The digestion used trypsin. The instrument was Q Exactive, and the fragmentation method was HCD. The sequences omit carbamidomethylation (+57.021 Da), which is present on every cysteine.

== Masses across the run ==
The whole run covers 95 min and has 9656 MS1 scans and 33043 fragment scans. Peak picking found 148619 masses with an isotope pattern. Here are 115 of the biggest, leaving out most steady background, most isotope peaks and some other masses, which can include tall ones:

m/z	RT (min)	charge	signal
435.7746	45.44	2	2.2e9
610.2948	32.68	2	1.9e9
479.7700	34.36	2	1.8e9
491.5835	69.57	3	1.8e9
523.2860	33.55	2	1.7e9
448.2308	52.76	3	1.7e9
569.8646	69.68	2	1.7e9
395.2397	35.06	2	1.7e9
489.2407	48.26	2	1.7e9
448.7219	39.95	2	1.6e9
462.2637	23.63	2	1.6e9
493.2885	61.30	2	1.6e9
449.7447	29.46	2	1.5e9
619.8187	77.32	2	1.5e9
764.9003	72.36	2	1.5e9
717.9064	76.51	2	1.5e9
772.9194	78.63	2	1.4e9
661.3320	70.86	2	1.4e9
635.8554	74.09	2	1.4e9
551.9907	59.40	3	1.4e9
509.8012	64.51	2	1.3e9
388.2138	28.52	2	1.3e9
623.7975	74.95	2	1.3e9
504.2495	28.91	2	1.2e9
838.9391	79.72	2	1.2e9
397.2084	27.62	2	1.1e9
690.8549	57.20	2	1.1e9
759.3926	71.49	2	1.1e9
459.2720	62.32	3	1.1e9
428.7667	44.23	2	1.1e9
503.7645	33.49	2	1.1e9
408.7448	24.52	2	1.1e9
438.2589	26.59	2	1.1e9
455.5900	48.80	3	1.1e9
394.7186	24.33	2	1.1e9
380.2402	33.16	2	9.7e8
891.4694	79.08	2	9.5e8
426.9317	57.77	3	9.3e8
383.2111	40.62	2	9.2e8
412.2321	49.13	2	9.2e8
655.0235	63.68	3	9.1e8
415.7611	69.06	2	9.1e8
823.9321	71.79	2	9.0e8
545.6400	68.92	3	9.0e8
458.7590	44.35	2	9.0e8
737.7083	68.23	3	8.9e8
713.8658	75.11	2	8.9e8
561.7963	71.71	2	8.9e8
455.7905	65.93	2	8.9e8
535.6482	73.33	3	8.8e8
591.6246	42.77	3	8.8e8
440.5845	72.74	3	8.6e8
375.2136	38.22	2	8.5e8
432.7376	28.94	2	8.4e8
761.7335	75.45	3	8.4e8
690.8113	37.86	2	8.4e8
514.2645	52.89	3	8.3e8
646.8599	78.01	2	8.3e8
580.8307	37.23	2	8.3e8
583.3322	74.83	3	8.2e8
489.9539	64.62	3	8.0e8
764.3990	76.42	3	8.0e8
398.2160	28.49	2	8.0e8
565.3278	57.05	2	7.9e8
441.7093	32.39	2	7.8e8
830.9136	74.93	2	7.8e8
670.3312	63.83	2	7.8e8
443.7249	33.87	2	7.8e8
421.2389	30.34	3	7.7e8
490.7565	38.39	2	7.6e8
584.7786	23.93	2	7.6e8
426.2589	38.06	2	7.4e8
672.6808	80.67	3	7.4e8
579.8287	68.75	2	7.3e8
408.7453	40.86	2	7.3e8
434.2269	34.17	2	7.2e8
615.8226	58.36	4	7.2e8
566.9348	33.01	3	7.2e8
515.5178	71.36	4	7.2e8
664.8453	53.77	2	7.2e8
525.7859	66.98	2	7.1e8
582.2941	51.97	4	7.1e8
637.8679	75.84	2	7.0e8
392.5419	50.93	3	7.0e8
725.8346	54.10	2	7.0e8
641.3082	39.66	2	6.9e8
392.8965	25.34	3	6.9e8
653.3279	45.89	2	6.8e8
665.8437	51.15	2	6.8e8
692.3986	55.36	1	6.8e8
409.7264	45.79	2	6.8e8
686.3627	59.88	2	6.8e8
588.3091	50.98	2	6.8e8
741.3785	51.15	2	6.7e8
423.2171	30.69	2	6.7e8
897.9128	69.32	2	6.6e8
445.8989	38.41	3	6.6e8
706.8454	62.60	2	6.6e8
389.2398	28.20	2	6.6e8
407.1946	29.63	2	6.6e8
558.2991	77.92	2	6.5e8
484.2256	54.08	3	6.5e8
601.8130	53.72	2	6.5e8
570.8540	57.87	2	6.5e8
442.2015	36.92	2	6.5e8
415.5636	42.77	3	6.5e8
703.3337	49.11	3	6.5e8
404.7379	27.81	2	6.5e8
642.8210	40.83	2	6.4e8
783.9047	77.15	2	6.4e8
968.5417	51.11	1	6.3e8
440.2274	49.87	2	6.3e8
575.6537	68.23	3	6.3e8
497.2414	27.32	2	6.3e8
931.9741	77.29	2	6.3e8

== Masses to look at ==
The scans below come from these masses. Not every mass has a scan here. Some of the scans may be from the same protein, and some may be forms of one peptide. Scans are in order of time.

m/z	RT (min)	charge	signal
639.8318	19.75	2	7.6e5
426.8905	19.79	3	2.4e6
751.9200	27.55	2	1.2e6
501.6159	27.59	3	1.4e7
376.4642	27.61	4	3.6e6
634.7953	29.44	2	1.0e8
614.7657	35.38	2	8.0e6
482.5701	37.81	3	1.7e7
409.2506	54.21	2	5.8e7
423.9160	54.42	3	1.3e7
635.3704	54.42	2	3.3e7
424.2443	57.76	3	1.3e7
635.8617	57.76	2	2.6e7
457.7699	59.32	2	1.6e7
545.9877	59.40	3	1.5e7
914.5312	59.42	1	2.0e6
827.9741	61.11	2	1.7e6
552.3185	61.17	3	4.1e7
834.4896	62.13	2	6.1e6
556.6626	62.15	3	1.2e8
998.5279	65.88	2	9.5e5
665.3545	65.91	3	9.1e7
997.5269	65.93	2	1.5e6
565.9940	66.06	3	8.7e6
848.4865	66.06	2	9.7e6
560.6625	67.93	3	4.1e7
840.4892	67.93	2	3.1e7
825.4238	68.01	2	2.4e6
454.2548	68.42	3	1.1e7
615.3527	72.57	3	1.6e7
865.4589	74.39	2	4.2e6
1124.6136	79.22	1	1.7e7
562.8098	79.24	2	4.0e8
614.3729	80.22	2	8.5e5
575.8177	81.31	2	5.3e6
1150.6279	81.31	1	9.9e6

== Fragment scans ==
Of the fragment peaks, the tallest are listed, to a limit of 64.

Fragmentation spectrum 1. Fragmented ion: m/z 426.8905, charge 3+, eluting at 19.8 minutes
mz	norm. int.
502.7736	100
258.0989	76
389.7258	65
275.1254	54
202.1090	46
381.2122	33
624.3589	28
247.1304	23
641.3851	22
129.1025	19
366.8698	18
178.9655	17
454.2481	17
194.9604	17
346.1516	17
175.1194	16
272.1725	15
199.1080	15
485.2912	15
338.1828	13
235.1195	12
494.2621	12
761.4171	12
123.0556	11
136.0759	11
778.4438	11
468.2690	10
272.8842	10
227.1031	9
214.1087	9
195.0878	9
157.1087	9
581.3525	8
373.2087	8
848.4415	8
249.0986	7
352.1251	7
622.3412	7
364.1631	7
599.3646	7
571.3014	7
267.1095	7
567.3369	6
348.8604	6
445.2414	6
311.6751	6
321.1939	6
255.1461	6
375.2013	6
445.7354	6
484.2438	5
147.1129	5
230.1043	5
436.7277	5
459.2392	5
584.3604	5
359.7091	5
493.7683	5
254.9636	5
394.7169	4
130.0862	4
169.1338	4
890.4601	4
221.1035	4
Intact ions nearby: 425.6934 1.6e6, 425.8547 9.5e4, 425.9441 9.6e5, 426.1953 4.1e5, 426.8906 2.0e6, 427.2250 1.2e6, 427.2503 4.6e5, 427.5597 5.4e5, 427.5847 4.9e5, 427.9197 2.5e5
Candidate: HHPEHGVGRPR (secure)
Assigned peaks: y1 (175.1194), y2 (272.1725), y4 (485.2912), y5 (584.3604), y6 (641.3851), y6++ (321.1939), y7 (778.4438), y7++ (389.7258), y8++ (454.2481), y9++ (502.7736), y10++ (571.3014), b2 (275.1254), y1-H2O (157.1087), y2-NH3 (255.1461), y4-NH3 (468.2690), y5-NH3 (567.3369), y6-NH3 (624.3589), y7-NH3 (761.4171), y7-NH3++ (381.2122), y8-NH3 (890.4601), y8-H2O++ (445.2414), y8-NH3++ (445.7354), y9-H2O++ (493.7683), y9-NH3++ (494.2621), a2 (247.1304), int HG (195.0878), int PE-CO (199.1080), int PE (227.1031), int HP (235.1195), int EH-H2O (249.0986), int EH (267.1095), int HPE-H2O (346.1516), int HPE (364.1631)

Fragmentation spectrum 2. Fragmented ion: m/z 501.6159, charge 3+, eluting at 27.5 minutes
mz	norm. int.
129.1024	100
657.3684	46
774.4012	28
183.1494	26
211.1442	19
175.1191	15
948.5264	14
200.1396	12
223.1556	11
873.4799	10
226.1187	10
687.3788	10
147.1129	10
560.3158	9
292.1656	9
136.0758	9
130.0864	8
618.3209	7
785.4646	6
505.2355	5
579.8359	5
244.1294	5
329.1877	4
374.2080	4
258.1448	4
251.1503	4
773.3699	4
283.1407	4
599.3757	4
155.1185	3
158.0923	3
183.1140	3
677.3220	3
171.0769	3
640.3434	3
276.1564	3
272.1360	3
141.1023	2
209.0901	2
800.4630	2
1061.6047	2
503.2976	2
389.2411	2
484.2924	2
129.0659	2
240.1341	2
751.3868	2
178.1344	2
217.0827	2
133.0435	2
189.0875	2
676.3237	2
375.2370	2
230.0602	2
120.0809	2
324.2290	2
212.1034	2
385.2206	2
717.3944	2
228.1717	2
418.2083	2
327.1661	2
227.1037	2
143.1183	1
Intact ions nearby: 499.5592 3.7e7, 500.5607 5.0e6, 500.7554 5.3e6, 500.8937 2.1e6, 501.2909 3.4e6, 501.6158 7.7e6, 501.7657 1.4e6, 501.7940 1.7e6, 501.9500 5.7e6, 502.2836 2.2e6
Candidate: TDKPIYKPGQTVR (secure)
Assigned peaks: y1 (175.1191), y3 (375.2370), y4 (503.2976), y5 (560.3158), y6 (657.3684), y6++ (329.1877), y7 (785.4646), y8 (948.5264), y9 (1061.6047), y10++ (579.8359), b2 (217.0827), y1-NH3 (158.0923), y6-NH3 (640.3434), b3-H2O (327.1661), a2 (189.0875), int PGQ (283.1407), int PIY (374.2080), imm(Y) (136.0758)

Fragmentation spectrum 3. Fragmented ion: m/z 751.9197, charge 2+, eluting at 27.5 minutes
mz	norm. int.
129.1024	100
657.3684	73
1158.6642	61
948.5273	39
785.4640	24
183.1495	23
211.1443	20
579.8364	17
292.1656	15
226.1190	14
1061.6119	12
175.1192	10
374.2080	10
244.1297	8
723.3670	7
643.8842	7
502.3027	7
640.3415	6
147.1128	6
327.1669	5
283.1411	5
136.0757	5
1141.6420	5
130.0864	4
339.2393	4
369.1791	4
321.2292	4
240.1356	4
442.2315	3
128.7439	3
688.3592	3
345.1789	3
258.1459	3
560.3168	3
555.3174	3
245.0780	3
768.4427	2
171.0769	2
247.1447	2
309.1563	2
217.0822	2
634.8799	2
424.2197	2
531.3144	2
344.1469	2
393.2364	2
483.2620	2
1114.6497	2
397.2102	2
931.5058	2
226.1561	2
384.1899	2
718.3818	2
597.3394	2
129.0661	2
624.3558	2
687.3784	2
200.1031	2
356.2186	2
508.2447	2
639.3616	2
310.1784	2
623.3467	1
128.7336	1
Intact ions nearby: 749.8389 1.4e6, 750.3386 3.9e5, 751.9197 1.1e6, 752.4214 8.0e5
Same neutral mass as scan 2, at another charge and at about the same time. The peaks in common include scan 2's b2, y1, y5, y6, y7, y8, y9 and y10++.
Candidate: TDKPIYKPGQTVR (secure)
Assigned peaks: y1 (175.1192), y5 (560.3168), y6 (657.3684), y7 (785.4640), y7++ (393.2364), y8 (948.5273), y9 (1061.6119), y9++ (531.3144), y10 (1158.6642), y10++ (579.8364), y11++ (643.8842), b2 (217.0822), b3 (345.1789), b4 (442.2315), b5 (555.3174), b6 (718.3818), y6-H2O (639.3616), y6-NH3 (640.3415), y7-NH3 (768.4427), y8-NH3 (931.5058), y10-NH3 (1141.6420), y11-H2O++ (634.8799), b3-H2O (327.1669), b4-H2O (424.2197), int PI-CO (183.1495), int PI (211.1443), int KP (226.1561), int DK (244.1297), int PGQ (283.1411), int YK (292.1656), int KPI (339.2393), int PIY (374.2080), int PGQT (384.1899), int KPIY (502.3027), imm(Y) (136.0757)

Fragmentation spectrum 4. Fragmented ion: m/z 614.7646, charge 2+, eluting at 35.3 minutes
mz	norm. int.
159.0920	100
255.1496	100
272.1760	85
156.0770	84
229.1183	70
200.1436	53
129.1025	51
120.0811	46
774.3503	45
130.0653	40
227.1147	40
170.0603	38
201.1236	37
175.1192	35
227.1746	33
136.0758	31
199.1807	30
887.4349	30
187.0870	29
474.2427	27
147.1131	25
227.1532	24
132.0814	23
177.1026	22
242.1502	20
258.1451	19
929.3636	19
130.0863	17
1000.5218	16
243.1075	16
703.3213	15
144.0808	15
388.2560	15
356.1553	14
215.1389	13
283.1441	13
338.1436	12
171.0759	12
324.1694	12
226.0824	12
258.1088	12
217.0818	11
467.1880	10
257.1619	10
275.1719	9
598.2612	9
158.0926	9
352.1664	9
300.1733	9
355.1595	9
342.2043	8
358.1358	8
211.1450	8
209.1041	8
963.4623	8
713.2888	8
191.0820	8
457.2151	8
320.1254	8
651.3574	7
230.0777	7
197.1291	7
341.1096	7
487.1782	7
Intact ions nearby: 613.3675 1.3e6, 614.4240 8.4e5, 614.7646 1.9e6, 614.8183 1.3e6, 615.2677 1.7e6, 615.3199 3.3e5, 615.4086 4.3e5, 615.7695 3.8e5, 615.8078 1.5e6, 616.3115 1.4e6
Candidate: WLSEDNQEAH (secure)
Assigned peaks: y1 (156.0770), y2 (227.1147), y3 (356.1553), y5 (598.2612), y6 (713.2888), y8 (929.3636), b2 (300.1733), y2-H2O (209.1041), y3-H2O (338.1436), y4-NH3 (467.1880), a2 (272.1760), int DNQ (358.1358), int EDNQ (487.1782), imm(W) (159.0920)

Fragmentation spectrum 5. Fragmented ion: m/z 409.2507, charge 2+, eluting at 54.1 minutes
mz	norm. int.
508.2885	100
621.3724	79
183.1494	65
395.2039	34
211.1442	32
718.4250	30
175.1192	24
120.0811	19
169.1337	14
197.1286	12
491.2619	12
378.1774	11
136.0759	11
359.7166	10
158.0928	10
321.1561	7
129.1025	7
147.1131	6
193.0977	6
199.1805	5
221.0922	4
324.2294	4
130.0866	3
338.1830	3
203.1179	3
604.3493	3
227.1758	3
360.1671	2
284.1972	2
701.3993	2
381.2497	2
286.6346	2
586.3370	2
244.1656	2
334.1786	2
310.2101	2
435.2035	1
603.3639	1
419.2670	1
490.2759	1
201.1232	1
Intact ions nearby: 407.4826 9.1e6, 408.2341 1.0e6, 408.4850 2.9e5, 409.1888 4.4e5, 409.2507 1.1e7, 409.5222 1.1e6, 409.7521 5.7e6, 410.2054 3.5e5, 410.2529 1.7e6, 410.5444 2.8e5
Candidate: VPLLGYR (secure)
Assigned peaks: y1 (175.1192), y2 (338.1830), y3 (395.2039), y4 (508.2885), y5 (621.3724), y6 (718.4250), y6++ (359.7166), b2 (197.1286), b3 (310.2101), y1-NH3 (158.0928), y2-NH3 (321.1561), y3-NH3 (378.1774), y4-H2O (490.2759), y4-NH3 (491.2619), y5-NH3 (604.3493), y6-NH3 (701.3993), a2 (169.1337), int PL-CO (183.1494), int GY-CO (193.0977), int LL-CO (199.1805), int PL (211.1442), int GY (221.0922), int LL (227.1758), int LLG (284.1972), int PLL (324.2294), int LGY (334.1786), int PLLG (381.2497), imm(Y) (136.0759)

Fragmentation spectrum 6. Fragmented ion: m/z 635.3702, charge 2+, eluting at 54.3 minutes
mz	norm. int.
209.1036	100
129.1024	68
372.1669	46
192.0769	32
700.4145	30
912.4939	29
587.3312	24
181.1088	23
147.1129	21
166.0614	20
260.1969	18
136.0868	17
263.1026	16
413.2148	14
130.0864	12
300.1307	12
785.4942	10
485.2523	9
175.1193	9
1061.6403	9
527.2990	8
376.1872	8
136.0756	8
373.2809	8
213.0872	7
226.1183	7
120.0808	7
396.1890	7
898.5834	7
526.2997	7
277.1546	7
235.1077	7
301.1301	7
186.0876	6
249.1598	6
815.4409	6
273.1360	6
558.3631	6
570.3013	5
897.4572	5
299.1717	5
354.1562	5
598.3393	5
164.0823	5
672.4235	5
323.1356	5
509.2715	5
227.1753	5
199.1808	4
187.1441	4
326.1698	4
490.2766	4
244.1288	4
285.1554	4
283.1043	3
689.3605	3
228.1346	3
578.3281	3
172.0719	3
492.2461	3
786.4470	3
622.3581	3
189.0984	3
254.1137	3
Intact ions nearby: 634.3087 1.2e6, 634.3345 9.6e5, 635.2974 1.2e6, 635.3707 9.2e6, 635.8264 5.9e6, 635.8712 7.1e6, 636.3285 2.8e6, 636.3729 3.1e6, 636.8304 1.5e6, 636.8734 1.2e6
Candidate: AHYILNGQILK (secure)
Assigned peaks: y1 (147.1129), y2 (260.1969), y3 (373.2809), y5 (558.3631), y7 (785.4942), y8 (898.5834), y9 (1061.6403), b2 (209.1036), b3 (372.1669), b4 (485.2523), b5 (598.3393), b8 (897.4572), y1-H2O (129.1024), y1-NH3 (130.0864), b3-H2O (354.1562), a2 (181.1088), int LNG (285.1554), int GQI (299.1717), int NGQ (300.1307), int LNGQ (413.2148), int HYIL (527.2990), imm(Y) (136.0756)

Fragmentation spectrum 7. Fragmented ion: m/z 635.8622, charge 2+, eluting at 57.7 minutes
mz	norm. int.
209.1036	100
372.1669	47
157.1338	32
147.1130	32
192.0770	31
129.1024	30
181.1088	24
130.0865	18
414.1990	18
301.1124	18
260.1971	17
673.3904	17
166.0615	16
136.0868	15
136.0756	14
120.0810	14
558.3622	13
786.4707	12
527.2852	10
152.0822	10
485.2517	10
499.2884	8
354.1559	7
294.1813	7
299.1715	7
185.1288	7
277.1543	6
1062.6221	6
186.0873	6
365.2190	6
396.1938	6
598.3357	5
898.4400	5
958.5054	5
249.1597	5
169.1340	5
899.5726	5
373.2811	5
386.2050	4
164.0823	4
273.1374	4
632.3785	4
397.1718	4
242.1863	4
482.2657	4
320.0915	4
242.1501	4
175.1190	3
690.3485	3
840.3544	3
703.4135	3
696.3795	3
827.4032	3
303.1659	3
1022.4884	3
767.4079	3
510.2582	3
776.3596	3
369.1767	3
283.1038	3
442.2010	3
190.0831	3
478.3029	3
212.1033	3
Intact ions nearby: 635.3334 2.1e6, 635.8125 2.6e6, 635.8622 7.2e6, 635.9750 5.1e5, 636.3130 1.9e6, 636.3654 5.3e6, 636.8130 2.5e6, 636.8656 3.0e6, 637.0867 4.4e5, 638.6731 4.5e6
Compared with scan 6, the neutral mass is about 0.98 Da heavier. Shared peaks include scan 6's b2, b3, b4, b5, y1, y2, y3 and y5. Shifted by that mass: that scan's b8 to 898.4400, y7 to 786.4707, y9 to 1062.6221.
Candidate: AHYILN(deam)GQILK (secure)
Assigned peaks: y1 (147.1130), y2 (260.1971), y3 (373.2811), y5 (558.3622), y6 (673.3904), y7 (786.4707), y9 (1062.6221), b2 (209.1036), b3 (372.1669), b4 (485.2517), b5 (598.3357), b8 (898.4400), y1-H2O (129.1024), y1-NH3 (130.0865), y2-H2O (242.1863), b3-H2O (354.1559), a2 (181.1088), int GQ (186.0873), int QI (242.1501), int YI-CO (249.1597), int YI (277.1543), int GQI (299.1715), int N(deam)GQ (301.1124), int LN(deam)GQ (414.1990), imm(Y) (136.0756)

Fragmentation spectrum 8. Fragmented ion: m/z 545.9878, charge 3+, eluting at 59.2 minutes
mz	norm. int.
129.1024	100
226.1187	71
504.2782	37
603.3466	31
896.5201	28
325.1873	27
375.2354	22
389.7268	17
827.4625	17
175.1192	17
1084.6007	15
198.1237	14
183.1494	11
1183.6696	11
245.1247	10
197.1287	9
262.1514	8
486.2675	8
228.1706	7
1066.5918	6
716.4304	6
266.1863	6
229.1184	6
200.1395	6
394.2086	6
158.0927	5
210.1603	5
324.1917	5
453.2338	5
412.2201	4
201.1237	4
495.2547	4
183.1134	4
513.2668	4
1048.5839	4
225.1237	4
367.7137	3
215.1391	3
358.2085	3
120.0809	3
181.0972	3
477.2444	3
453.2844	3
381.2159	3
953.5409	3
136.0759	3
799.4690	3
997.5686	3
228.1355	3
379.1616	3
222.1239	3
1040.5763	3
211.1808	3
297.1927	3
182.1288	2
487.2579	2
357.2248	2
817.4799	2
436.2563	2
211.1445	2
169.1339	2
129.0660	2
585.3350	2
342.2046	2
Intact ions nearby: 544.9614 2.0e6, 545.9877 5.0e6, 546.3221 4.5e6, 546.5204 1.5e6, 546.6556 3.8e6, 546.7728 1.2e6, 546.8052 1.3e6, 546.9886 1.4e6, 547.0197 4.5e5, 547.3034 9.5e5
Candidate: KVPQVSTPT(-h2o)LVEISR (favoured) or KVPQVST(-h2o)PTLVEISR (outside chance)
Same sequence; the site is what is uncertain.
Assigned peaks (top candidate): y1 (175.1192), y2 (262.1514), y3 (375.2354), y4 (504.2782), y5 (603.3466), y6 (716.4304), y7 (799.4690), y8 (896.5201), y9 (997.5686), y10 (1084.6007), y11 (1183.6696), b2 (228.1706), b4 (453.2844), y1-NH3 (158.0927), y2-NH3 (245.1247), y3-H2O (357.2248), y3-NH3 (358.2085), y4-H2O (486.2675), y5-H2O (585.3350), y10-H2O (1066.5918), b2-H2O (210.1603), b2-NH3 (211.1445), b4-NH3 (436.2563), int LVE-H2O (324.1917), int VPQ (325.1873), int LVE (342.2046), int PQVS (412.2201), int PQVST (513.2668)

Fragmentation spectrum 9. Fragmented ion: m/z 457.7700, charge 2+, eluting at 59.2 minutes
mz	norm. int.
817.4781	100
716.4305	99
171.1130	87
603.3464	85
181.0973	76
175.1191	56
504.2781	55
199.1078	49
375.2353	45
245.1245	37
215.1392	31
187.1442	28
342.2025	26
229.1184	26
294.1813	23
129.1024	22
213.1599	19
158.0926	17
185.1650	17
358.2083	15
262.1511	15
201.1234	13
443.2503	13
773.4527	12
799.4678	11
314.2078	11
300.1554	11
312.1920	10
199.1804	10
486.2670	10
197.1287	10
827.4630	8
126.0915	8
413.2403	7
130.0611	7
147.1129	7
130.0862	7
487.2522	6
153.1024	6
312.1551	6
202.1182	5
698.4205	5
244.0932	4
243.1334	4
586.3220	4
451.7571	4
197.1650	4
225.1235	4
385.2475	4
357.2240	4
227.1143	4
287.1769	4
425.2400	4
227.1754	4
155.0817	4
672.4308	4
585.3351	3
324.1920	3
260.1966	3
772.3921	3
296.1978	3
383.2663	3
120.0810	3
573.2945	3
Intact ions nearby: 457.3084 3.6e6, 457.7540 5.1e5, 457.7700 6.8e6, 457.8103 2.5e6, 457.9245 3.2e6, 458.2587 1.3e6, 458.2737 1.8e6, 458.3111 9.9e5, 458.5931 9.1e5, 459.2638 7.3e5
Candidate: PTLVEISR (secure)
Assigned peaks: y1 (175.1191), y2 (262.1511), y3 (375.2353), y4 (504.2781), y5 (603.3464), y6 (716.4305), y7 (817.4781), b2 (199.1078), b3 (312.1920), y1-NH3 (158.0926), y2-NH3 (245.1245), y3-H2O (357.2240), y3-NH3 (358.2083), y4-H2O (486.2670), y4-NH3 (487.2522), y5-H2O (585.3351), y5-NH3 (586.3220), y6-H2O (698.4205), y7-H2O (799.4678), b2-H2O (181.0973), b3-H2O (294.1813), a2 (171.1130), int LV-CO (185.1650), int TL-CO (187.1442), int TL-H2O (197.1287), int IS (201.1234), int LV (213.1599), int TL (215.1392), int EI-H2O (225.1235), int VE (229.1184), int EI (243.1334), int TLV-H2O (296.1978), int TLV (314.2078), int LVE-H2O (324.1920), int LVE (342.2025), int TLVE (443.2503)

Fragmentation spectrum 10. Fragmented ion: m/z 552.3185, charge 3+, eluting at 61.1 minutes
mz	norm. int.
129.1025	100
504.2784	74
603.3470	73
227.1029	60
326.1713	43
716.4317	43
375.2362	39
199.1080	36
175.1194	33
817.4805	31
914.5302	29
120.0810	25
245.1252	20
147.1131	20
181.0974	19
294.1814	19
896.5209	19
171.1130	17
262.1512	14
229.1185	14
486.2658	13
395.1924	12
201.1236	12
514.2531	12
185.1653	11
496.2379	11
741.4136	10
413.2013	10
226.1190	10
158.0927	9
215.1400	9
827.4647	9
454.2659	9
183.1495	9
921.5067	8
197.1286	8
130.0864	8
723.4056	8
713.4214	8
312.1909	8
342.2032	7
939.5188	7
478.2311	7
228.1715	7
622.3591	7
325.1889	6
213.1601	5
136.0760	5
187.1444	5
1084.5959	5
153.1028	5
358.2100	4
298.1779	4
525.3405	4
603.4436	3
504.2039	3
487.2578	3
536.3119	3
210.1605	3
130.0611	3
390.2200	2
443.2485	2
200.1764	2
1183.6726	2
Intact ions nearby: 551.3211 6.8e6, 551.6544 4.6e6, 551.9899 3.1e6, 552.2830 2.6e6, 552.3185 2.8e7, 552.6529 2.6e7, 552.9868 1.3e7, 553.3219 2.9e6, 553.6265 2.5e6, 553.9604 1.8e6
Compared with scan 9, this peptide measures about 740.41 Da heavier. Shared peaks include that scan's y1, y2, y3, y4, y5, y6 and y7. Moved by the same mass: that scan's b2 to 939.5188 (b9 here).
Candidate: KVPQ(deam)VSTPTLVEISR (probable)
Assigned peaks: y1 (175.1194), y2 (262.1512), y3 (375.2362), y4 (504.2784), y5 (603.3470), y6 (716.4317), y7 (817.4805), y8 (914.5302), b2 (228.1715), b4 (454.2659), b7 (741.4136), b9 (939.5188), y1-NH3 (158.0927), y2-NH3 (245.1252), y3-NH3 (358.2100), y4-H2O (486.2658), y8-H2O (896.5209), y10-H2O (1084.5959), y11-H2O (1183.6726), b2-H2O (210.1605), b5-NH3 (536.3119), b6-H2O (622.3591), b7-H2O (723.4056), b9-H2O (921.5067), a2 (200.1764), a7 (713.4214), int TP-CO (171.1130), int TP-H2O (181.0974), int LV-CO (185.1653), int TL-CO (187.1444), int VP (197.1286), int TP (199.1080), int IS (201.1236), int LV (213.1601), int TL (215.1400), int PQ(deam) (227.1029), int Q(deam)V (229.1185), int PTL-H2O (294.1814), int PTL (312.1909), int VPQ(deam) (326.1713), int LVE (342.2032), int PQ(deam)VS (413.2013), int TLVE (443.2485), int PQ(deam)VST (514.2531)

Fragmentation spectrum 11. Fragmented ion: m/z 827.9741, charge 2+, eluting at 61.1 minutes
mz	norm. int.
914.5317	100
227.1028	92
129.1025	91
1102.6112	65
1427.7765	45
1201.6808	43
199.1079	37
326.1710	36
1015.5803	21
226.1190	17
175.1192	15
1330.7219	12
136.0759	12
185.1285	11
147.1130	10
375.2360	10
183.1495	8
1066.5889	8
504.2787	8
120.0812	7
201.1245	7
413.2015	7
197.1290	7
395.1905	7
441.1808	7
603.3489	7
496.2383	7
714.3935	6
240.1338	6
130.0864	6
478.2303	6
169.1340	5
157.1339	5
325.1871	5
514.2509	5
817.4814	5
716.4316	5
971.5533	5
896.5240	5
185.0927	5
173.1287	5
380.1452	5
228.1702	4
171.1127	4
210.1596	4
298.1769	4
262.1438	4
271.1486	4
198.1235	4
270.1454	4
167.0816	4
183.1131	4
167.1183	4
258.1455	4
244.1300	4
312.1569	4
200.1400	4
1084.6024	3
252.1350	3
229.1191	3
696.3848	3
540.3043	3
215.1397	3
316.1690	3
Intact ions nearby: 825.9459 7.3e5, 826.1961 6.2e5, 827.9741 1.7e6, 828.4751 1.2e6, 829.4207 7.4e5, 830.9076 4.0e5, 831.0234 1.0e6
The same neutral mass as scan 10, in a different charge state and at about the same time. Recurring here: that scan's b2, y1, y3, y4, y5, y6, y7 and y8.
Candidate: KVPQ(deam)VSTPTLVEISR (secure)
Assigned peaks: y1 (175.1192), y3 (375.2360), y4 (504.2787), y5 (603.3489), y6 (716.4316), y7 (817.4814), y8 (914.5317), y9 (1015.5803), y10 (1102.6112), y11 (1201.6808), y12 (1330.7219), y13 (1427.7765), y13++ (714.3935), b2 (228.1702), y8-H2O (896.5240), y10-H2O (1084.6024), b2-H2O (210.1596), int VP-CO (169.1340), int TP-CO (171.1127), int IS-CO (173.1287), int IS-H2O (183.1131), int VP (197.1290), int TP (199.1079), int IS (201.1245), int TL (215.1397), int PQ(deam) (227.1028), int Q(deam)V (229.1191), int VPQ(deam) (326.1710), int PQ(deam)VS (413.2015), int PQ(deam)VST (514.2509), int PTLVE (540.3043)

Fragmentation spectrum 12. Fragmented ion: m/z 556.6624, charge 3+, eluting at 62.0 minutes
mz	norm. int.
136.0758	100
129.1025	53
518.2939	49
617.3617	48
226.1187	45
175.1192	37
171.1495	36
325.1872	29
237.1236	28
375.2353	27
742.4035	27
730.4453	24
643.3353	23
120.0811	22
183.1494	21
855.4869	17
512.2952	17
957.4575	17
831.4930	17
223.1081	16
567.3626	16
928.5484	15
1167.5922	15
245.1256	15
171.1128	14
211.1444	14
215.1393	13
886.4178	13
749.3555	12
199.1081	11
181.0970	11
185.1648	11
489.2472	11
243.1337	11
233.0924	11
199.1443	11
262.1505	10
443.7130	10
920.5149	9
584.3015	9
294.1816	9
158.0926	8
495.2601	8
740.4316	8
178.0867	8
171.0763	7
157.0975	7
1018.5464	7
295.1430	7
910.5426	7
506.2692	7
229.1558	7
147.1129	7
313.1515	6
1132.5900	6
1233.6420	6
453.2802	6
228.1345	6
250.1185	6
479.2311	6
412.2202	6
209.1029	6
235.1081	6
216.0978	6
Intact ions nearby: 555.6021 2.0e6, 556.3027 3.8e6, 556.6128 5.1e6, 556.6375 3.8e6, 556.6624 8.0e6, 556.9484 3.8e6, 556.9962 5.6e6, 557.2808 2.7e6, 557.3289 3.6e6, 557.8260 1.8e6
Compared with scan 10, the neutral mass is about 13.03 Da heavier. The peaks in common include that scan's y1, y2 and y3.
Candidate: KVPQVSTPTLVE(me)ISR (probable)
Assigned peaks: y1 (175.1192), y2 (262.1505), y3 (375.2353), y4 (518.2939), y5 (617.3617), y6 (730.4453), y7 (831.4930), y8 (928.5484), b4 (453.2802), b7 (740.4316), y1-NH3 (158.0926), y2-NH3 (245.1256), y8-H2O (910.5426), b2-NH3 (211.1444), b9-H2O (920.5149), int VPQ (325.1872), int PQVS (412.2202)

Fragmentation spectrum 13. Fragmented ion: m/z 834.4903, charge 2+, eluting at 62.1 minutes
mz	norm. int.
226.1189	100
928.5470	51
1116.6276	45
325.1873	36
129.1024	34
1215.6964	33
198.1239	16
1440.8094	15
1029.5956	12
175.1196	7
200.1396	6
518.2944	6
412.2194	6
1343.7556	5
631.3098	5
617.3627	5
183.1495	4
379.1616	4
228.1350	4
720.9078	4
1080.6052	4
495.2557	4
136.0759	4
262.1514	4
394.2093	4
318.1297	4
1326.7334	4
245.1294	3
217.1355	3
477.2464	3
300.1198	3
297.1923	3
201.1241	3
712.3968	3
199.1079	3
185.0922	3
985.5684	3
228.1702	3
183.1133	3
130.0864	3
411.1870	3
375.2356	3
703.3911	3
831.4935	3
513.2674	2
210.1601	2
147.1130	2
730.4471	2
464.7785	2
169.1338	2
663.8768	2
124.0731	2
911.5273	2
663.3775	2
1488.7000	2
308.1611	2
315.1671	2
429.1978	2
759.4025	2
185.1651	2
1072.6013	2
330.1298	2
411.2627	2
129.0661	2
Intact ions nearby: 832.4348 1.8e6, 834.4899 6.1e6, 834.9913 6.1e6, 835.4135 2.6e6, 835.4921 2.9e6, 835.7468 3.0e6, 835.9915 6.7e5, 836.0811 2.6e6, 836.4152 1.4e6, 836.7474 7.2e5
Same neutral mass as scan 12, at another charge and at about the same time. Recurring here: that scan's y1, y2, y3, y4, y5, y6, y7 and y8.
Candidate: KVPQVSTPTLVE(me)ISR (probable)
Assigned peaks: y1 (175.1196), y2 (262.1514), y3 (375.2356), y4 (518.2944), y5 (617.3627), y6 (730.4471), y7 (831.4935), y8 (928.5470), y8++ (464.7785), y9 (1029.5956), y10 (1116.6276), y11 (1215.6964), y12 (1343.7556), y13 (1440.8094), y13++ (720.9078), b2 (228.1702), y8-NH3 (911.5273), y12-NH3 (1326.7334), y12-H2O++ (663.3775), y13-NH3++ (712.3968), b2-H2O (210.1601), int IS-H2O (183.1133), int PQ-CO (198.1239), int TP (199.1079), int QV-CO (200.1396), int IS (201.1241), int PQ (226.1189), int QV (228.1350), int QVS (315.1671), int VPQ (325.1873), int PTLV (411.2627), int PQVS (412.2194), int PQVST (513.2674), y12-H2O++ isotope (663.8768)

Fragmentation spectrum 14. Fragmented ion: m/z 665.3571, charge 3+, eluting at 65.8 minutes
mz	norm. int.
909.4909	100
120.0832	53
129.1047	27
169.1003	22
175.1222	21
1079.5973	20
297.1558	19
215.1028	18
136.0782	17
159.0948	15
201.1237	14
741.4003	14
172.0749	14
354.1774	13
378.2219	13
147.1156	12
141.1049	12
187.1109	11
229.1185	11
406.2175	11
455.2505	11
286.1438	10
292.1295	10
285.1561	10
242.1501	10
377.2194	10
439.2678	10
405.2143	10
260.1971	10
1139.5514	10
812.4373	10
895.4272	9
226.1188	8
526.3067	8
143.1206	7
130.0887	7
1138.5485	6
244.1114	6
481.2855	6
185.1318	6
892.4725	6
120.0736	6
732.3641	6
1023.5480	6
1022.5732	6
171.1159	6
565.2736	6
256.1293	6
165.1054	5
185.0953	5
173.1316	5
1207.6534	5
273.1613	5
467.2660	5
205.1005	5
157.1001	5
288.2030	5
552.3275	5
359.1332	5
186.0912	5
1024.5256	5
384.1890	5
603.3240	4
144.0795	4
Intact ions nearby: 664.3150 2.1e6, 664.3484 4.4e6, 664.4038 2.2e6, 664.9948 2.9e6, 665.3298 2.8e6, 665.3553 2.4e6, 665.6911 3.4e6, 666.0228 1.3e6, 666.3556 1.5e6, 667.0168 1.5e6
Candidate: VDLGFSPAQGLPASQTHLR (secure)
Assigned peaks: y2 (288.2030), y4 (526.3067), y6 (741.4003), y7 (812.4373), y8 (909.4909), y8++ (455.2505), y9 (1022.5732), y10 (1079.5973), y11 (1207.6534), b2 (215.1028), int SPA (256.1293), int GFS (292.1295), int PAQ (297.1558), int PAQG (354.1774), int SPAQ (384.1890), int LGFS (405.2143), imm(F) (120.0832)

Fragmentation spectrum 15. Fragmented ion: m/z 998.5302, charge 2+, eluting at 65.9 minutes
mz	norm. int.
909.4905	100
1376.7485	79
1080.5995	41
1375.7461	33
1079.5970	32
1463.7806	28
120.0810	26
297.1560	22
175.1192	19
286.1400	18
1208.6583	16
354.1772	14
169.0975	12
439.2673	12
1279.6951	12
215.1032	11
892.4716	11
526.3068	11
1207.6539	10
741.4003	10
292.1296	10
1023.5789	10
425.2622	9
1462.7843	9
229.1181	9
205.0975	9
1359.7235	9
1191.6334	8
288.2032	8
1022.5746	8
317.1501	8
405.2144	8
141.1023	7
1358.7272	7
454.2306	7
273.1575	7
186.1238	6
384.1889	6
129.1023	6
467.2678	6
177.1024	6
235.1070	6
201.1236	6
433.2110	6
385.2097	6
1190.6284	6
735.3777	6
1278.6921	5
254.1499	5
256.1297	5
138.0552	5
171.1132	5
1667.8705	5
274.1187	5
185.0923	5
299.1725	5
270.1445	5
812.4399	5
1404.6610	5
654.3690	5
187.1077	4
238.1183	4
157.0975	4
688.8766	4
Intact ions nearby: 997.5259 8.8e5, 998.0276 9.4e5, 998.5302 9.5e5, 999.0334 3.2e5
Candidate: VDLGFSPAQGLPASQTHLR picked at isotope +2 (secure)
Assigned peaks: y1 (175.1192), y2 (288.2032), y3 (425.2622), y4 (526.3068), y5 (654.3690), y6 (741.4003), y7 (812.4399), y8 (909.4905), y9 (1022.5746), y10 (1079.5970), y11 (1207.6539), y12 (1278.6921), y13 (1375.7461), y14 (1462.7843), b2 (215.1032), b4 (385.2097), y8-NH3 (892.4716), y11-NH3 (1190.6284), y13-NH3 (1358.7272), a2 (187.1077), int PA-CO (141.1023), int SP-CO (157.0975), int PA (169.0975), int LG (171.1132), int GF-CO (177.1024), int SP (185.0923), int DL-CO (201.1236), int GF (205.0975), int DL (229.1181), int FS (235.1070), int SPA-H2O (238.1183), int SPA (256.1297), int GFS-H2O (274.1187), int DLG (286.1400), int GFS (292.1296), int PAQ (297.1560), int QGL (299.1725), int PAQG (354.1772), int SPAQ (384.1889), int LGFS (405.2144), int DLGF (433.2110), imm(F) (120.0810), y9 isotope (1023.5789), y10 isotope (1080.5995), y11-NH3 isotope (1191.6334), y11 isotope (1208.6583), y12 isotope (1279.6951), y13-NH3 isotope (1359.7235), y13 isotope (1376.7485), y14 isotope (1463.7806)

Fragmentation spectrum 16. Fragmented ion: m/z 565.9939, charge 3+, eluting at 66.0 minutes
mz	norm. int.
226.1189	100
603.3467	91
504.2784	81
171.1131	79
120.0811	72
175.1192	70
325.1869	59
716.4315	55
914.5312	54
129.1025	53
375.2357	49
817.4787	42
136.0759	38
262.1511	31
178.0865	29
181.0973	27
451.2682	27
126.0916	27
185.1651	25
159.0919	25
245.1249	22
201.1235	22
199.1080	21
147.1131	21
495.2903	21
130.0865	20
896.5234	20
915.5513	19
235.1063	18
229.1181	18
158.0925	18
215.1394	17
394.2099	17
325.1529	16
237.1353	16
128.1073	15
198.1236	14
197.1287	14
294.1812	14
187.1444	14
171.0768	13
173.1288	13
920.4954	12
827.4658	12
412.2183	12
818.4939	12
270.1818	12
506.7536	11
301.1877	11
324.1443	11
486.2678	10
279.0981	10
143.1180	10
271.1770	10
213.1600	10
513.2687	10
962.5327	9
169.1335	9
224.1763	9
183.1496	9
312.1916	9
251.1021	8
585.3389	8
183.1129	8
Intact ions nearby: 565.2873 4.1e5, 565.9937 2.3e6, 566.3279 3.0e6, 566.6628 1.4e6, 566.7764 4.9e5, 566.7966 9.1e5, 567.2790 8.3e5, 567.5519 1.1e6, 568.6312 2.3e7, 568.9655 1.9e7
Against scan 13, the neutral mass is about 27.99 Da heavier. Shared peaks include that scan's y1, y2 and y3.
Candidate: (ac)-KVPQVSTPTLVEISR (probable)
Assigned peaks: y1 (175.1192), y2 (262.1511), y3 (375.2357), y4 (504.2784), y5 (603.3467), y6 (716.4315), y7 (817.4787), y8 (914.5312), b1 (171.1131), b2 (270.1818), b4 (495.2903), y1-NH3 (158.0925), y2-NH3 (245.1249), y4-H2O (486.2678), y5-H2O (585.3389), y8-H2O (896.5234), b9-H2O (962.5327), a1 (143.1180), int VP-CO (169.1335), int IS-CO (173.1288), int TP-H2O (181.0973), int IS-H2O (183.1129), int LV-CO (185.1651), int TL-CO (187.1444), int VP (197.1287), int PQ-CO (198.1236), int TP (199.1080), int IS (201.1235), int LV (213.1600), int TL (215.1394), int PQ (226.1189), int VE (229.1181), int PTL-H2O (294.1812), int PTL (312.1916), int VPQ (325.1869), int PQVS (412.2183), int PQVST (513.2687)

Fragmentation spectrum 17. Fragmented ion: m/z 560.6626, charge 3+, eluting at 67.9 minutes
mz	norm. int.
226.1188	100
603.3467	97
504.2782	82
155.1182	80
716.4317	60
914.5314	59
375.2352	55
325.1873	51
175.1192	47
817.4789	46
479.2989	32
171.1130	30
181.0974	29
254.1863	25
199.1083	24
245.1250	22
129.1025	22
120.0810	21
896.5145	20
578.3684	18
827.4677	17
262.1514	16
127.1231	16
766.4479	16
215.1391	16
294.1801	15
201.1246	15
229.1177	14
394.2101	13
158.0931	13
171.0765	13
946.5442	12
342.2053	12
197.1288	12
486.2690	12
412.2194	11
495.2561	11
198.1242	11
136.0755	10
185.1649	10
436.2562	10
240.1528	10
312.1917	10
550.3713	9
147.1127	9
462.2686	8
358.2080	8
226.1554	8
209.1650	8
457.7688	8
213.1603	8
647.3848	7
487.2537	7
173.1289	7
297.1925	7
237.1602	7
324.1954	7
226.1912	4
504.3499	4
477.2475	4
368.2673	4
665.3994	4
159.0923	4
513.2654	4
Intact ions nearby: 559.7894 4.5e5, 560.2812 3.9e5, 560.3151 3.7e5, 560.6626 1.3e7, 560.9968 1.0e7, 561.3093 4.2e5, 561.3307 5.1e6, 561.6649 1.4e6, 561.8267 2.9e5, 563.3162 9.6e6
Compared with scan 13, this peptide measures about 12.00 Da heavier. The peaks in common include scan 13's y1, y2 and y3.
Candidate: (+26)-KVPQVSTPTLVEISR (probable)
Assigned peaks: y1 (175.1192), y2 (262.1514), y3 (375.2352), y4 (504.2782), y5 (603.3467), y6 (716.4317), y7 (817.4789), y8 (914.5314), y8++ (457.7688), b1 (155.1182), b2 (254.1863), b4 (479.2989), b4++ (240.1528), b5 (578.3684), b6 (665.3994), b7 (766.4479), y1-NH3 (158.0931), y2-NH3 (245.1250), y3-NH3 (358.2080), y4-H2O (486.2690), y4-NH3 (487.2537), y8-H2O (896.5145), b2-NH3 (237.1602), b4-NH3 (462.2686), b6-H2O (647.3848), b6-H2O++ (324.1954), b9-H2O (946.5442), a1 (127.1231), a2 (226.1912), a5 (550.3713), int TP-CO (171.1130), int IS-CO (173.1289), int TP-H2O (181.0974), int LV-CO (185.1649), int VP (197.1288), int PQ-CO (198.1242), int TP (199.1083), int IS (201.1246), int LV (213.1603), int TL (215.1391), int PQ (226.1188), int VE (229.1177), int PTL-H2O (294.1801), int PTL (312.1917), int VPQ (325.1873), int LVE (342.2053), int PQVS (412.2194), int PQVST (513.2654)

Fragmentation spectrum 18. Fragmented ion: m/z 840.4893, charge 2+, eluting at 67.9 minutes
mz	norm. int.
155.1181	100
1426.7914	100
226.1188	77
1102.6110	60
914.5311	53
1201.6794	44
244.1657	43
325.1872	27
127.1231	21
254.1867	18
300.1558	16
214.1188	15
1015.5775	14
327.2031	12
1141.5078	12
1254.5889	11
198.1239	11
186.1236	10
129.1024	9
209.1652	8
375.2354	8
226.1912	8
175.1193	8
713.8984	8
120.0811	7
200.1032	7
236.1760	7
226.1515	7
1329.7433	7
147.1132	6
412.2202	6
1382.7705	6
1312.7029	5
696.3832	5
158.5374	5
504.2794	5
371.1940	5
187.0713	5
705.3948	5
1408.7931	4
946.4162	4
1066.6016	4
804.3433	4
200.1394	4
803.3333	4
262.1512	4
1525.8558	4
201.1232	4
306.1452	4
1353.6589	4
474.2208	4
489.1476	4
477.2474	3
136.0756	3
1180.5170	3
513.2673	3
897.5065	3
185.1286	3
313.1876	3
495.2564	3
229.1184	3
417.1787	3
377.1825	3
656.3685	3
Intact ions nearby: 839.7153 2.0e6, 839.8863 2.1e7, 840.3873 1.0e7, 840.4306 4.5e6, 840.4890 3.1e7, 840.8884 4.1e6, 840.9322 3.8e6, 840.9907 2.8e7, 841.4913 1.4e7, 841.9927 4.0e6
Same neutral mass as scan 17, at another charge and at about the same time. Recurring here: that scan's b1, b2, y1, y2, y3, y4 and y8.
Candidate: (+26)-KVPQVSTPTLVEISR (favoured)
Assigned peaks: y1 (175.1193), y2 (262.1512), y3 (375.2354), y4 (504.2794), y8 (914.5311), y9 (1015.5775), y10 (1102.6110), y11 (1201.6794), y12 (1329.7433), y13 (1426.7914), y13++ (713.8984), y14 (1525.8558), b1 (155.1181), b2 (254.1867), y8-NH3 (897.5065), y12-NH3 (1312.7029), y12-H2O++ (656.3685), y13-H2O (1408.7931), b2-H2O (236.1760), a1 (127.1231), a2 (226.1912), int PQ-CO (198.1239), int IS (201.1232), int PQ (226.1188), int VE (229.1184), int TPT (300.1558), int VPQ (325.1872), int PQVS (412.2202), int PQVST (513.2673)

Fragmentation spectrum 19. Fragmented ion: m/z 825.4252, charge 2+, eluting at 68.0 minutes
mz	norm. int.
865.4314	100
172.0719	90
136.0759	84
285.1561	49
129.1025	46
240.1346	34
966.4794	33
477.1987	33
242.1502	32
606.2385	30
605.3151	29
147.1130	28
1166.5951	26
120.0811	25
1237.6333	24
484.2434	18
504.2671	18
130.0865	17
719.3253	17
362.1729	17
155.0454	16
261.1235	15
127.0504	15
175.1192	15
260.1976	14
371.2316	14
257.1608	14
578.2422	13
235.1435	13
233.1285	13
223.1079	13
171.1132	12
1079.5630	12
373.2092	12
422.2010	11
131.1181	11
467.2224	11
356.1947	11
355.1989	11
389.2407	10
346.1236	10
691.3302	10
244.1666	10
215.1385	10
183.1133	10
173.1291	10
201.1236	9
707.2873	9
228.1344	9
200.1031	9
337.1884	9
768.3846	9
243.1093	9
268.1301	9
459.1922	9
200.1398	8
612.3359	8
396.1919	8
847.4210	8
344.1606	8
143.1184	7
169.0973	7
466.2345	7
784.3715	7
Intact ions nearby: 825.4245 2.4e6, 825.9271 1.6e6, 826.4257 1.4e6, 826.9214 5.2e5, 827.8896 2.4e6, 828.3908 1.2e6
Candidate: GNLQASLTPYTDELK (secure)
Assigned peaks: y1 (147.1130), y2 (260.1976), y3 (389.2407), y4 (504.2671), y5 (605.3151), y6 (768.3846), y7 (865.4314), y8 (966.4794), y9 (1079.5630), y10 (1166.5951), y11 (1237.6333), b2 (172.0719), b3 (285.1561), y1-H2O (129.1025), y1-NH3 (130.0865), y3-H2O (371.2316), y7-H2O (847.4210), b2-NH3 (155.0454), b3-NH3 (268.1301), b4-NH3 (396.1919), b5-NH3 (467.2224), a3 (257.1608), int SL-CO (173.1291), int SL-H2O (183.1133), int QA (200.1031), int NL-CO (200.1398), int SL (201.1236), int LT (215.1385), int NL (228.1344), int PY-CO (233.1285), int LQ (242.1502), int PY (261.1235), int TPY-H2O (344.1606), int TDE (346.1236), int NLQ (356.1947), int TPY (362.1729), int ASLT (373.2092), int PYTD (477.1987), int PYTDE (606.2385), int PYTDEL (719.3253), imm(Y) (136.0759)

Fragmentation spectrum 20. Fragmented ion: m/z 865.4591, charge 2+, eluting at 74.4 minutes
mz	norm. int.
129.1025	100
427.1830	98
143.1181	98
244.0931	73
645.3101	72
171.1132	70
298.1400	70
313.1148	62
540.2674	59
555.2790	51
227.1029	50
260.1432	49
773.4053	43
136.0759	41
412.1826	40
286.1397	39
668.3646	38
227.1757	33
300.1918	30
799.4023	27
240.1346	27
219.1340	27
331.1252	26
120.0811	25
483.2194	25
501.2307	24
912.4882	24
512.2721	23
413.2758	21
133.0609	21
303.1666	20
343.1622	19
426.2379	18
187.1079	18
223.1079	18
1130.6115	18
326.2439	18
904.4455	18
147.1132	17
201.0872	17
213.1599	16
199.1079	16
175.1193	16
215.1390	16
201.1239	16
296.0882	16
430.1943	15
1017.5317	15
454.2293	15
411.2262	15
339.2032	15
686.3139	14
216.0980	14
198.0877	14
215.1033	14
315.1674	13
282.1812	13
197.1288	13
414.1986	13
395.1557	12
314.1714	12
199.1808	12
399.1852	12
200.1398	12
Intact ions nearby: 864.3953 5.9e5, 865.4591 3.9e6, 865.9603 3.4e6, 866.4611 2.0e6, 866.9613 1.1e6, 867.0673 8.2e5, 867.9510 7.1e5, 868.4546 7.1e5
Candidate: AVDQSVLLMKPEAELS (secure)
Assigned peaks: y2 (219.1340), y6 (645.3101), y7 (773.4053), y8 (904.4455), y9 (1017.5317), y10 (1130.6115), b2 (171.1132), b3 (286.1397), b4 (414.1986), b5 (501.2307), y2-H2O (201.1239), b5-H2O (483.2194), a2 (143.1181), int SVL-H2O (282.1812), int PEA (298.1400), int SVL (300.1918), int DQS-H2O (313.1148), int AEL (314.1714), int QSV (315.1674), int VLL (326.2439), int DQS (331.1252), int VDQ (343.1622), int SVLL (413.2758), int KPEA (426.2379), int PEAE (427.1830), int VDQS (430.1943), int PEAEL (540.2674)

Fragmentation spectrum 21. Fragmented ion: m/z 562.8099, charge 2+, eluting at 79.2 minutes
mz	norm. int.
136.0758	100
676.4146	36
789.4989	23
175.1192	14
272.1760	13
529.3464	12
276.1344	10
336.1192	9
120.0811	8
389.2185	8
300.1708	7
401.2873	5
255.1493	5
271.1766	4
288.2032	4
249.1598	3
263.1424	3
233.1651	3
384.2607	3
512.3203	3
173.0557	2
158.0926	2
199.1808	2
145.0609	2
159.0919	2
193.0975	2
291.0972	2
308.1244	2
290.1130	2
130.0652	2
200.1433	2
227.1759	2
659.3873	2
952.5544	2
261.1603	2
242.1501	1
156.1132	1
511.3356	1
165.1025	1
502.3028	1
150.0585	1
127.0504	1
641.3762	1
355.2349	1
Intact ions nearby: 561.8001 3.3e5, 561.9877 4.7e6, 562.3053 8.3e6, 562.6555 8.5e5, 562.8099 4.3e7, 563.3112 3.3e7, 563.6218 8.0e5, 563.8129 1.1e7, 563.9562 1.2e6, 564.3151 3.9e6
Candidate: DGYLFQLLR (secure)
Assigned peaks: y1 (175.1192), y2 (288.2032), y3 (401.2873), y4 (529.3464), y5 (676.4146), y6 (789.4989), y7 (952.5544), b2 (173.0557), b3 (336.1192), y1-NH3 (158.0926), y2-NH3 (271.1766), y3-NH3 (384.2607), y4-H2O (511.3356), y4-NH3 (512.3203), y5-NH3 (659.3873), a2 (145.0609), a3 (308.1244), int LL-CO (199.1808), int LL (227.1759), int LF-CO (233.1651), int QL (242.1501), int LF (261.1603), int FQ (276.1344), int QLL (355.2349), int LFQ (389.2185), int LFQL (502.3028), imm(F) (120.0811), imm(Y) (136.0758)

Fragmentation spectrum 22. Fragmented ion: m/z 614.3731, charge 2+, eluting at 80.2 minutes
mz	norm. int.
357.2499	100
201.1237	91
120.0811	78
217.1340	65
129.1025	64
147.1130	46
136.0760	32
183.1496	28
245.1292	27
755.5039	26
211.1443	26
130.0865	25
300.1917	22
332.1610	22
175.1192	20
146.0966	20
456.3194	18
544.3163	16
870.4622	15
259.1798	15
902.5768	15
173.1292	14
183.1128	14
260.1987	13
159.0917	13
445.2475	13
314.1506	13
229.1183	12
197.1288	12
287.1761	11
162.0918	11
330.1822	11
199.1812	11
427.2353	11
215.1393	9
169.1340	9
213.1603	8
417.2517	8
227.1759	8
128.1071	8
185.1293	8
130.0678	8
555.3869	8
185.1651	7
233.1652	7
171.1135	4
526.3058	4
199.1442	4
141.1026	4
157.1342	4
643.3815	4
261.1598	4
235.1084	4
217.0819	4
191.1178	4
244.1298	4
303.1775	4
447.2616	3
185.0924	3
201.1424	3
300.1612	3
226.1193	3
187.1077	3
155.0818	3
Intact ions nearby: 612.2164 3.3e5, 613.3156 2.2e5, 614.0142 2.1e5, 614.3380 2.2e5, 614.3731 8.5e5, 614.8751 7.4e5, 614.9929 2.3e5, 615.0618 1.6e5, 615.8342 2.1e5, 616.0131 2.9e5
Candidate: DLPFSIVVPLK (secure)
Assigned peaks: y1 (147.1130), y2 (260.1987), y3 (357.2499), y4 (456.3194), y5 (555.3869), y7 (755.5039), y8 (902.5768), b2 (229.1183), y1-H2O (129.1025), y1-NH3 (130.0865), a2 (201.1237), int SIV (300.1917), int PFS-H2O (314.1506), int PFS (332.1610), int LPFS (445.2475), int FSIV (447.2616), int PFSIV (544.3163), int PFSIVV (643.3815), imm(F) (120.0811)

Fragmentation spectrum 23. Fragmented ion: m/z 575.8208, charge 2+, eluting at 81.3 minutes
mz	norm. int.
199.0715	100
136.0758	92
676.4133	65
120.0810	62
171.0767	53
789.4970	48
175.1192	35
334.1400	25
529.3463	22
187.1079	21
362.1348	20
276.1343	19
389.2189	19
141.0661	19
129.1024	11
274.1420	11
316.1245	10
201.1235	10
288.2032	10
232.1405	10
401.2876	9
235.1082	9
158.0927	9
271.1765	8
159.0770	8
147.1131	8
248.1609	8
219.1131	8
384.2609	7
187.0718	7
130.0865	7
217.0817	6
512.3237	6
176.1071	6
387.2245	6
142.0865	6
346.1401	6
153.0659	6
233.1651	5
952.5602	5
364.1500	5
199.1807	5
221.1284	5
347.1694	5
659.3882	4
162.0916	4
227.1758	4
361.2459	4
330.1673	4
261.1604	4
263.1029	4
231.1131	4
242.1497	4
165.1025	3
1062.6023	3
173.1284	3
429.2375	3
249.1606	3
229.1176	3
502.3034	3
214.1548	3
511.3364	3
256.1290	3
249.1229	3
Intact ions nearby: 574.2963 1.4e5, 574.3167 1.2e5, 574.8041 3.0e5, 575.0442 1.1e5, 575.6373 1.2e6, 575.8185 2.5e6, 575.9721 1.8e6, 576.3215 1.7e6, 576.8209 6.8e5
Compared with scan 21, the neutral mass is about 26.02 Da heavier. The peaks in common include that scan's y1, y2, y3, y4, y5, y6 and y7. Moved by the same mass: that scan's b2 to 199.0715, b3 to 362.1348.
Candidate: (+26)-DGYLFQLLR (probable)
Assigned peaks: y1 (175.1192), y2 (288.2032), y3 (401.2876), y4 (529.3463), y5 (676.4133), y6 (789.4970), y7 (952.5602), b2 (199.0715), b3 (362.1348), y1-NH3 (158.0927), y2-NH3 (271.1765), y3-NH3 (384.2609), y4-H2O (511.3364), y4-NH3 (512.3237), y5-NH3 (659.3882), a2 (171.0767), a3 (334.1400), int LL-CO (199.1807), int QL-CO (214.1548), int LL (227.1758), int LF-CO (233.1651), int QL (242.1497), int LF (261.1604), int FQ (276.1343), int LFQ (389.2189), int LFQL (502.3034), imm(F) (120.0810), imm(Y) (136.0758)

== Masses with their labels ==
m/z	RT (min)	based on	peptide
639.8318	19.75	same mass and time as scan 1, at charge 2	HHPEHGVGRPR
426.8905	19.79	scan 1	HHPEHGVGRPR
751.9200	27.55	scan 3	TDKPIYKPGQTVR
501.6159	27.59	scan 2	TDKPIYKPGQTVR
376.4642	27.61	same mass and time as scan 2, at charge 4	TDKPIYKPGQTVR
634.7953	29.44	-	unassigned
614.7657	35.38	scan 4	WLSEDNQEAH
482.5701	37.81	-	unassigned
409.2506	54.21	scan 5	VPLLGYR
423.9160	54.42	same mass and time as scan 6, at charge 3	AHYILNGQILK
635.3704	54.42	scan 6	AHYILNGQILK
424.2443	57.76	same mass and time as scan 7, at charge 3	AHYILN(deam)GQILK
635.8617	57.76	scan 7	AHYILN(deam)GQILK
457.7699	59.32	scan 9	PTLVEISR
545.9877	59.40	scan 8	KVPQVSTPT(-h2o)LVEISR (uncertain)
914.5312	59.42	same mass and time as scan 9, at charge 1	PTLVEISR
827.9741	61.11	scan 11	KVPQ(deam)VSTPTLVEISR
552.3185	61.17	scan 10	KVPQ(deam)VSTPTLVEISR
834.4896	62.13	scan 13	KVPQVSTPTLVE(me)ISR
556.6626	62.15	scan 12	KVPQVSTPTLVE(me)ISR
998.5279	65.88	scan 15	VDLGFSPAQGLPASQTHLR picked at isotope +2
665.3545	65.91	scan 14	VDLGFSPAQGLPASQTHLR
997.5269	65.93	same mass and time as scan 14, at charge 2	VDLGFSPAQGLPASQTHLR
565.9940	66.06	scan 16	(ac)-KVPQVSTPTLVEISR
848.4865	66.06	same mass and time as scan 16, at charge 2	(ac)-KVPQVSTPTLVEISR
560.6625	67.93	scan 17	(+26)-KVPQVSTPTLVEISR
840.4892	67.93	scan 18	(+26)-KVPQVSTPTLVEISR (uncertain)
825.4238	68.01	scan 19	GNLQASLTPYTDELK
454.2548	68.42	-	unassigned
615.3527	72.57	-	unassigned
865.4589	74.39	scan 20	AVDQSVLLMKPEAELS
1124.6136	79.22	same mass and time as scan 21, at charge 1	DGYLFQLLR
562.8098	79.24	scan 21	DGYLFQLLR
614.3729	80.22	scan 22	DLPFSIVVPLK
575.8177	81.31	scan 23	(+26)-DGYLFQLLR
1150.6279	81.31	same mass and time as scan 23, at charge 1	(+26)-DGYLFQLLR